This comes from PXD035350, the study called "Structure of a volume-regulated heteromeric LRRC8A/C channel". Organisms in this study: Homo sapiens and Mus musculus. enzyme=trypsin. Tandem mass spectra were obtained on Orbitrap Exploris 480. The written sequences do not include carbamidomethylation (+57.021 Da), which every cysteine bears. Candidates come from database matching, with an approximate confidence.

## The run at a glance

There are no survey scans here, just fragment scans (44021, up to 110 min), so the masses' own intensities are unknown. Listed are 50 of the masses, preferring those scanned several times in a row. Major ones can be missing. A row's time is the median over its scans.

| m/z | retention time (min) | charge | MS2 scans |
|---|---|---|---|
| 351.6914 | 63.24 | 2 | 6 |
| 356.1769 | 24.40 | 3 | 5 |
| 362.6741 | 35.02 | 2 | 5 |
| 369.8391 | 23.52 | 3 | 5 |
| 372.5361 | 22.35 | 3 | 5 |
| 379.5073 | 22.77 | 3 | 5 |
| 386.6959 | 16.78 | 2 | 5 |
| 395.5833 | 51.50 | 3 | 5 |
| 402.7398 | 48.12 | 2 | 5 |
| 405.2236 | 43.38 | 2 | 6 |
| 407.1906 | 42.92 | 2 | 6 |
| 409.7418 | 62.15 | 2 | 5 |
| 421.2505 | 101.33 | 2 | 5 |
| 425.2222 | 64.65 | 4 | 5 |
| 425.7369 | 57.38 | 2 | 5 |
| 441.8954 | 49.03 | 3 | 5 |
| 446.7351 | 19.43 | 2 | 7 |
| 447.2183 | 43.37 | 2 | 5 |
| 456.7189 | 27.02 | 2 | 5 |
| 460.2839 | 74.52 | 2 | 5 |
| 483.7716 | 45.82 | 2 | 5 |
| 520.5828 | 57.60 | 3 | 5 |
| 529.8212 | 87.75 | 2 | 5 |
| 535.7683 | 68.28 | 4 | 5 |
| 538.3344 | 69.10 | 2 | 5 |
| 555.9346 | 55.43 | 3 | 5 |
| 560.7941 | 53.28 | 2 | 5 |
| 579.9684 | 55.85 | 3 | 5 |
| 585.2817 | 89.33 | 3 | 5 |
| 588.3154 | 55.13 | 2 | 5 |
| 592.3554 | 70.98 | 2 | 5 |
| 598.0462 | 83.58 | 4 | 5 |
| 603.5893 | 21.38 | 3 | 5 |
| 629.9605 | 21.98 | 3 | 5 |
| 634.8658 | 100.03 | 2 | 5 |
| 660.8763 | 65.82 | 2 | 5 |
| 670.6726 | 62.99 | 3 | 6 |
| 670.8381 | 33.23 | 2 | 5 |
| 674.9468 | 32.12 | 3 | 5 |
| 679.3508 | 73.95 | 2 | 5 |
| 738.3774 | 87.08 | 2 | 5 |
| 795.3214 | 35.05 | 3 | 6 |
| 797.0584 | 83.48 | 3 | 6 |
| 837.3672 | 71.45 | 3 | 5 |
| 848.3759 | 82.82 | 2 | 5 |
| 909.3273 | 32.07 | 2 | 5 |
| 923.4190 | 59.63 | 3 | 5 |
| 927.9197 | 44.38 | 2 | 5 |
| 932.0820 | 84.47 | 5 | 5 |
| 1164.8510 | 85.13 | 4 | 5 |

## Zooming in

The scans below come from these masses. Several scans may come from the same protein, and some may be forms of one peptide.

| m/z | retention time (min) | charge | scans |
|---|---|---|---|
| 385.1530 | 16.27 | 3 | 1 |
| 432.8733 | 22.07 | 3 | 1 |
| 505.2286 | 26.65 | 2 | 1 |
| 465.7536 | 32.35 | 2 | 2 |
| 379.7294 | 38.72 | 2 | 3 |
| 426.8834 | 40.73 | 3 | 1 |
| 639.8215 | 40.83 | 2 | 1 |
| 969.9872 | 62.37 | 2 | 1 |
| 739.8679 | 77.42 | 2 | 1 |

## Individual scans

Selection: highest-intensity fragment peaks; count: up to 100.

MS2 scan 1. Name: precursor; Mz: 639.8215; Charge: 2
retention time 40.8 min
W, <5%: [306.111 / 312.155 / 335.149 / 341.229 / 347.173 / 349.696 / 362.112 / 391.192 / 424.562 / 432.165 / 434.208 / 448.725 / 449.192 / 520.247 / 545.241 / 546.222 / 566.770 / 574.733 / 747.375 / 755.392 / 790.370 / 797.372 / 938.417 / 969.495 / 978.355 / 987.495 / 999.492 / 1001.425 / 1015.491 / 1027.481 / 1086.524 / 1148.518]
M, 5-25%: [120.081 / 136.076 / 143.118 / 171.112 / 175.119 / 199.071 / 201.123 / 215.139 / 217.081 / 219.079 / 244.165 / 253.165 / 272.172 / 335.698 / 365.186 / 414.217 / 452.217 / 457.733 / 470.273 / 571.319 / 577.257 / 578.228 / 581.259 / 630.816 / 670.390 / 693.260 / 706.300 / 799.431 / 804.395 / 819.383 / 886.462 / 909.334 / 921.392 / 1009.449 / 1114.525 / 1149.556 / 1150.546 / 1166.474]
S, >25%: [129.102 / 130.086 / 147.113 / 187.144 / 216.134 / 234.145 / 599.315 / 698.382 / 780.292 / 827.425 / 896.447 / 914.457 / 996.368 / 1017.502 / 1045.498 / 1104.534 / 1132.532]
Labelled peaks:
147.11,y1 +K
234.15,y2 +S
365.19,y3 +M
452.22,y4 +S
581.26,y5 +E
938.42,y8 +EEV
1009.45,y9 +A
341.23,b3 +LRA
470.27,b4 +E
599.32,b5 +E
698.38,b6 +V
349.70,b6²⁺
827.43,b7 +E
414.22,b7²⁺
914.46,b8 +S
457.73,b8²⁺
1045.50,b9 +M
1132.53,b10 +S
566.77,b10²⁺
129.10,y1-H2O
130.09,y1-NH3
216.13,y2-H2O
347.17,y3-H2O
434.21,y4-H2O
921.39,y8-NH3
1148.52,y10-NH3
253.17,b2-NH3
896.45,b8-H2O
448.73,b8-H2O²⁺
1027.48,b9-H2O
1114.53,b10-H2O
571.32,a5
670.39,a6
799.43,a7
886.46,a8
1017.50,a9
1104.53,a10
630.82,parent-H2O²⁺
199.07,internal ES-H2O
217.08,internal ES
219.08,internal SM
306.11,internal SMS
Assignment: LRAEEVESMSK
Conf.: secure
Close rivals: none close

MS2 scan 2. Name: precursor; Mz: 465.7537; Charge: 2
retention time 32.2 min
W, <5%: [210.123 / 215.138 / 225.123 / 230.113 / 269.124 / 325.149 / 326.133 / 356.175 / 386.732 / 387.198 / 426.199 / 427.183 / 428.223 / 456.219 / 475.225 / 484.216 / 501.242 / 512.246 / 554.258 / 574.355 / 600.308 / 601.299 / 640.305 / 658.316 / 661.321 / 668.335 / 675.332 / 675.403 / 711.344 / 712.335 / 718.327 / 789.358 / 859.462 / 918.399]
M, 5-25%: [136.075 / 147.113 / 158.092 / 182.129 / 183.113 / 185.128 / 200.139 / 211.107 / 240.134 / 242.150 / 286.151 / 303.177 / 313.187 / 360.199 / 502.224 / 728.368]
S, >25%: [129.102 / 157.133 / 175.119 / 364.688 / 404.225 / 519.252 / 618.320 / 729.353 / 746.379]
Labelled peaks:
175.12,y1 +R
303.18,y2 +Q
404.23,y3 +T
519.25,y4 +D
618.32,y5 +V
746.38,y6 +Q
859.46,y7 +L
185.13,b2 +AL
313.19,b3 +Q
158.09,y1-NH3
286.15,y2-NH3
387.20,y3-NH3
501.24,y4-H2O
502.22,y4-NH3
600.31,y5-H2O
601.30,y5-NH3
728.37,y6-H2O
729.35,y6-NH3
364.69,y6-H2O²⁺
157.13,a2
230.11,internal TQ
242.15,internal LQ
Assignment: ALQVDTQR
Conf.: secure
Close rivals: none close

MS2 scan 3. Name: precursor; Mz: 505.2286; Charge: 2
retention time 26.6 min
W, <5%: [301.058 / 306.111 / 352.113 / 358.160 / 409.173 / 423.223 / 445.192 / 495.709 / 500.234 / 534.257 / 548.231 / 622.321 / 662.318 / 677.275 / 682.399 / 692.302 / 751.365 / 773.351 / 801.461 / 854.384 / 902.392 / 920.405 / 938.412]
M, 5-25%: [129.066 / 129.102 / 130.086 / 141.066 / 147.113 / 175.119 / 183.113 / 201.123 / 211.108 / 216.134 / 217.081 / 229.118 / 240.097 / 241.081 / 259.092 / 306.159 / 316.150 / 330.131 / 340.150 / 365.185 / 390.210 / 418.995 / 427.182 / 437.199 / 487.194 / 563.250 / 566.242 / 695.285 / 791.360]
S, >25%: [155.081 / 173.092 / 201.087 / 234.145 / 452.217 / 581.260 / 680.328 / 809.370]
Relative to scan 1, this peptide measures about 269.19 Da lighter. Recurring here: scan 1's y1, y2, y3, y4, y5 and y8. Moved by the same mass: that scan's b4 to 201.09 (b2 here), b5 to 330.13 (b3 here).
Labelled peaks:
147.11,y1 +K
234.15,y2 +S
365.19,y3 +M
452.22,y4 +S
581.26,y5 +E
680.33,y6 +V
809.37,y7 +E
938.41,y8 +E
201.09,b2 +AE
330.13,b3 +E
129.10,y1-H2O
130.09,y1-NH3
216.13,y2-H2O
563.25,y5-H2O
662.32,y6-H2O
791.36,y7-H2O
920.41,y8-H2O
173.09,a2
201.12,internal EV-CO
211.11,internal EV-H2O
217.08,internal ES
229.12,internal EV
241.08,internal EE-H2O
259.09,internal EE
306.11,internal SMS
316.15,internal VES
340.15,internal EEV-H2O
358.16,internal EEV
445.19,internal EVES
Assignment: AEEVESMSK
Conf.: secure
Close rivals: none close

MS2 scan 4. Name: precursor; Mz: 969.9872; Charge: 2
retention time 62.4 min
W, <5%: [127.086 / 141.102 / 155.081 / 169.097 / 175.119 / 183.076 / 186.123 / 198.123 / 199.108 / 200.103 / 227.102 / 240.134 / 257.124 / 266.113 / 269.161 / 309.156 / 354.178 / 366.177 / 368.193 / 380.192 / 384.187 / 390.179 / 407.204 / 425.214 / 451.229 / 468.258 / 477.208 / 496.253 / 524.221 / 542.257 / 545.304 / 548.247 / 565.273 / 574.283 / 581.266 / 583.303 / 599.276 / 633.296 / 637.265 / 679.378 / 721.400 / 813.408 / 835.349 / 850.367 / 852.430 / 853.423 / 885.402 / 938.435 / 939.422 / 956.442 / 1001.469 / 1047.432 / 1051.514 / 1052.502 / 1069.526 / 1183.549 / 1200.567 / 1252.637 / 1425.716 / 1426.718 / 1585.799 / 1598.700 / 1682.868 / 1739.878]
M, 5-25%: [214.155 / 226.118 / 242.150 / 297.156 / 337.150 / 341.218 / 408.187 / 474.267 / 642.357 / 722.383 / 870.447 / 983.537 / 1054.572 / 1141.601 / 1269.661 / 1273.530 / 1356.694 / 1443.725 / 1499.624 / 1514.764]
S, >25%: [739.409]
Labelled peaks:
175.12,y1 +R
474.27,y4 +PTT
545.30,y5 +A
642.36,y6 +P
739.41,y7 +P
870.45,y8 +M
983.54,y9 +L
1054.57,y10 +A
1141.60,y11 +S
1269.66,y12 +Q
1356.69,y13 +S
1443.73,y14 +S
1514.76,y15 +A
1585.80,y16 +A
1739.88,y18 +GP
200.10,b2 +AQ
257.12,b3 +G
354.18,b4 +P
425.21,b5 +A
496.25,b6 +A
885.40,b10
956.44,b11 +A
1069.53,b12 +L
1200.57,b13 +M
721.40,y7-H2O
722.38,y7-NH3
853.42,y8-NH3
1252.64,y12-NH3
1425.72,y14-H2O
183.08,b2-NH3
337.15,b4-NH3
407.20,b5-H2O
408.19,b5-NH3
565.27,b7-H2O
938.44,b11-H2O
939.42,b11-NH3
1051.51,b12-H2O
1052.50,b12-NH3
1183.55,b13-NH3
468.26,a6
127.09,internal GP-CO
141.10,internal PA-CO
155.08,internal GP
169.10,internal PA
199.11,internal PT
226.12,internal GPA
240.13,internal PAA
297.16,internal GPAA
542.26,internal PAASSQ
1426.72,y14-H2O+i
Assignment: AQGPAASSQSALMPPAPTTR
Conf.: secure
Close rivals: none close

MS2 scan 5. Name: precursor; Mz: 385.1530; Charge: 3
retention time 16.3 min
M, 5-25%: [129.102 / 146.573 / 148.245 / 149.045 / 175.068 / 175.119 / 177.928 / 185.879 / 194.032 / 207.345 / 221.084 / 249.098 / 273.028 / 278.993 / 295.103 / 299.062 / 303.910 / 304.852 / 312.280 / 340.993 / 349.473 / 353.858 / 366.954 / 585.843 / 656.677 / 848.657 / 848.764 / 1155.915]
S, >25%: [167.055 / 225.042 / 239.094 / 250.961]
Labelled peaks: nothing assigned
Assignment: no reliable match

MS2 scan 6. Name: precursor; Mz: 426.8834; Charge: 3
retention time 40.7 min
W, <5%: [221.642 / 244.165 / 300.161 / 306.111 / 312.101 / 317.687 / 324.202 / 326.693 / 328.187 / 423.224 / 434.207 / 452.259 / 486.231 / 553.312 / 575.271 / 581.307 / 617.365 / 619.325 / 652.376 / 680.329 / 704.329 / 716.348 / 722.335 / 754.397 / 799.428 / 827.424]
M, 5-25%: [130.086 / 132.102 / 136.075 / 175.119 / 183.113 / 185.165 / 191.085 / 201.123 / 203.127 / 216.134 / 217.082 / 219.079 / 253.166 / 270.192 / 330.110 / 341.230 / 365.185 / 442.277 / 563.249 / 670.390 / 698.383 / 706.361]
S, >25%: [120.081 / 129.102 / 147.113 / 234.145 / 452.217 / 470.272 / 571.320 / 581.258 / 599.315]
Same neutral mass as scan 1, in a different charge state and at about the same time. Recurring here: that scan's b5, b6, b7, y1, y2, y3, y4 and y5.
Labelled peaks:
147.11,y1 +K
234.15,y2 +S
365.19,y3 +M
452.22,y4 +S
581.26,y5 +E
680.33,y6 +V
270.19,b2 +LR
341.23,b3 +A
470.27,b4 +E
599.32,b5 +E
300.16,b5²⁺
698.38,b6 +V
827.42,b7 +E
129.10,y1-H2O
130.09,y1-NH3
216.13,y2-H2O
434.21,y4-H2O
563.25,y5-H2O
253.17,b2-NH3
324.20,b3-NH3
452.26,b4-H2O
581.31,b5-H2O
442.28,a4
571.32,a5
670.39,a6
799.43,a7
191.09,internal SM-CO
217.08,internal ES
219.08,internal SM
306.11,internal SMS
486.23,internal RAEE
Assignment: LRAEEVESMSK
Conf.: secure
Close rivals: none close

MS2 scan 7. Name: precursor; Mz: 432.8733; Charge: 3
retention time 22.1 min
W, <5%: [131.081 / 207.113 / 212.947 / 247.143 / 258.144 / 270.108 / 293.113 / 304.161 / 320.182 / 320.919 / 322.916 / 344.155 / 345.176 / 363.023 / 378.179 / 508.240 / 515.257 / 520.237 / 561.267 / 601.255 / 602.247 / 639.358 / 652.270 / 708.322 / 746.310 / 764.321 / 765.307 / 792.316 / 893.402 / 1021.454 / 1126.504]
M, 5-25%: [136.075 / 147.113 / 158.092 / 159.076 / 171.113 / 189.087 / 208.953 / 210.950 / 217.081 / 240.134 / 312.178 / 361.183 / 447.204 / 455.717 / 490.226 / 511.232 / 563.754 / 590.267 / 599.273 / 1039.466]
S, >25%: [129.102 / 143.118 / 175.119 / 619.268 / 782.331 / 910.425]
Labelled peaks:
175.12,y1 +R
304.16,y2 +E
361.18,y3 +G
490.23,y4 +E
619.27,y5 +E
782.33,y6 +Y
910.43,y7 +K
455.72,y7²⁺
1039.47,y8 +E
520.24,y8²⁺
1126.50,y9 +S
563.75,y9²⁺
599.27,y10²⁺ +A
171.11,b2 +VA
258.14,b3 +S
158.09,y1-NH3
344.16,y3-NH3
601.26,y5-H2O
764.32,y6-H2O
765.31,y6-NH3
893.40,y7-NH3
447.20,y7-NH3²⁺
1021.45,y8-H2O
511.23,y8-H2O²⁺
590.27,y10-H2O²⁺
240.13,b3-H2O
143.12,a2
131.08,internal AS-CO
159.08,internal AS
189.09,internal SE-CO
217.08,internal SE
293.11,internal YE
345.18,internal SEK
508.24,internal SEKY
136.08,imm(Y)
Assignment: VASEKYEEGER
Conf.: secure
Close rivals: none close

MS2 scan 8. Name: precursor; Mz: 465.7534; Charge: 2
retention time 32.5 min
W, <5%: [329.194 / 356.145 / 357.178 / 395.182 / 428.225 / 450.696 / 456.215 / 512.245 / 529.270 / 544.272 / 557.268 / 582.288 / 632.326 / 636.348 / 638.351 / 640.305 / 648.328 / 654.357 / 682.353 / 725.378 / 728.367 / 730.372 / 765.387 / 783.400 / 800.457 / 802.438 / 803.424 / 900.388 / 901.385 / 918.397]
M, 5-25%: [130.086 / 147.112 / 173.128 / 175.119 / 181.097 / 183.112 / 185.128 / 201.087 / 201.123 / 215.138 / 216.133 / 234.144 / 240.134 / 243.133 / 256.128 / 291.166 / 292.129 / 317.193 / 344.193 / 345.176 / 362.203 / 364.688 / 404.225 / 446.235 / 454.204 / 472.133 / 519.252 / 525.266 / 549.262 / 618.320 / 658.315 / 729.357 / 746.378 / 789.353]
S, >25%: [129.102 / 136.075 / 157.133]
The same precursor as scan 2 and at about the same time. The peaks in common include scan 2's b2, y1, y3, y4, y5 and y6.
Labelled peaks:
175.12,y1 +R
404.23,y3 +TQ
519.25,y4 +D
618.32,y5 +V
746.38,y6 +Q
185.13,b2 +AL
728.37,y6-H2O
729.36,y6-NH3
364.69,y6-H2O²⁺
157.13,a2
Assignment: ALQVDTQR
Conf.: secure
Close rivals: none close

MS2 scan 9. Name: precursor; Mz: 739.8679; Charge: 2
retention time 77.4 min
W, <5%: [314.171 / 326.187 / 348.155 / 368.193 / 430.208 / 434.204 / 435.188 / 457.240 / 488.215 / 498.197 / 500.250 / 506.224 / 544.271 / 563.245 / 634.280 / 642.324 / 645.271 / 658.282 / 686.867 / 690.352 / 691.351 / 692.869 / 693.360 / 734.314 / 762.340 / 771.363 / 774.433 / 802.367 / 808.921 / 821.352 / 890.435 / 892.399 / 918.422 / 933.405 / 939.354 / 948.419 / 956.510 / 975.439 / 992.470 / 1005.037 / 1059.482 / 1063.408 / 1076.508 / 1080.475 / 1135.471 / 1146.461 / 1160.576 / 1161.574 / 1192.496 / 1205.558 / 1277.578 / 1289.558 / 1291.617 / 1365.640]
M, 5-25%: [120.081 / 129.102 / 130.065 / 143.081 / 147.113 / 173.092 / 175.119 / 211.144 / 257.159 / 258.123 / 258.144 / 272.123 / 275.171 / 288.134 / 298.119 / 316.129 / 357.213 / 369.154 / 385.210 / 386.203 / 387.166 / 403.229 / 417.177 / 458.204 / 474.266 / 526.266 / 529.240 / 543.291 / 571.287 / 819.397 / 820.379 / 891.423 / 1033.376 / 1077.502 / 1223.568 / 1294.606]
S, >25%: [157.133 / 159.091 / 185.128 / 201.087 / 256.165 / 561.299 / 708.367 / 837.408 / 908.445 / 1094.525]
Labelled peaks:
147.11,y1 +K
275.17,y2 +Q
403.23,y3 +Q
474.27,y4 +A
561.30,y5 +S
708.37,y6 +F
837.41,y7 +E
908.45,y8 +A
1094.53,y9 +W
1223.57,y10 +E
1294.61,y11 +A
1365.64,y12 +A
185.13,b2 +LA
256.17,b3 +A
385.21,b4 +E
571.29,b5 +W
642.32,b6 +A
771.36,b7 +E
1076.51,b10 +FSA
129.10,y1-H2O
257.16,y2-H2O
258.14,y2-NH3
386.20,y3-NH3
457.24,y4-NH3
543.29,y5-H2O
544.27,y5-NH3
690.35,y6-H2O
819.40,y7-H2O
820.38,y7-NH3
890.44,y8-H2O
891.42,y8-NH3
1077.50,y9-NH3
1205.56,y10-H2O
1277.58,y11-NH3
157.13,a2
357.21,a4
143.08,internal AA
173.09,internal AE-CO
201.09,internal AE
258.12,internal WA
272.12,internal AAE
288.13,internal EW-CO
298.12,internal EW-H2O
316.13,internal EW
348.16,internal AEF
369.15,internal AEW-H2O
387.17,internal AEW
434.20,internal FSAQ
435.19,internal AEFS
458.20,internal AAEW
120.08,imm(F)
159.09,imm(W)
Assignment: LAAEWAEFSAQQK
Conf.: secure
Close rivals: none close

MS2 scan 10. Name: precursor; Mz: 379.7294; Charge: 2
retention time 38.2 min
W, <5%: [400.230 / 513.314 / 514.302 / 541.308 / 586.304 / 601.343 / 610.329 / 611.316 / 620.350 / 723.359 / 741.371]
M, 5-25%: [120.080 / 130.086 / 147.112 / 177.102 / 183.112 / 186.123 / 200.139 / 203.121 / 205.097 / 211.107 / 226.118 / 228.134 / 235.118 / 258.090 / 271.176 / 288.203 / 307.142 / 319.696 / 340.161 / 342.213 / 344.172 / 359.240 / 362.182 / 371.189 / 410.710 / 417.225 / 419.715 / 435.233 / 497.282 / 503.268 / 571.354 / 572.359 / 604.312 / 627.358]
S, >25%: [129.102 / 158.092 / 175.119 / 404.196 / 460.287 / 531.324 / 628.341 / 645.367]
Labelled peaks:
175.12,y1 +R
288.20,y2 +L
359.24,y3 +A
460.29,y4 +T
531.32,y5 +A
645.37,y6 +N
228.13,b2 +IN
158.09,y1-NH3
342.21,y3-NH3
513.31,y5-H2O
514.30,y5-NH3
627.36,y6-H2O
628.34,y6-NH3
211.11,b2-NH3
200.14,a2
271.18,a3
Assignment: INATALR
Conf.: secure
Close rivals: none close
Looks chimeric with: IGKPHTVPCK/3 at m/z 379.55, with y1 147.11, y2 307.14, y3 404.20, y4 503.27, y5 604.31, y6 741.37

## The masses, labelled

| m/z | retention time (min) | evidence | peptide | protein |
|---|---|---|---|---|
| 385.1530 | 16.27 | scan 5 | no label | - |
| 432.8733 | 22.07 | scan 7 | VASEKYEEGER | FBF1 |
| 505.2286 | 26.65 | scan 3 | AEEVESMSK | FBF1 |
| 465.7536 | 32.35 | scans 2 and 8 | ALQVDTQR | FBF1 |
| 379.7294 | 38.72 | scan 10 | INATALR | FBF1 (or a close relative) |
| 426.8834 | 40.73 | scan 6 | LRAEEVESMSK | FBF1 |
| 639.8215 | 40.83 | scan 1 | LRAEEVESMSK | FBF1 |
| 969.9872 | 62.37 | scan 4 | AQGPAASSQSALMPPAPTTR | FBF1 |
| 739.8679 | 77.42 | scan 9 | LAAEWAEFSAQQK | FBF1 |

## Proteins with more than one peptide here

- Scans 1, 2, 3, 4, 6, 7, 8, 9 and 10: 7 peptides of Fas-binding factor 1 (FBF1, Q8TES7). These scans cover residues 883-895, 908-915, 963-969, 972-993 and 1058-1077 of its 1133 residues. 1 of the peptides could also come from a close relative.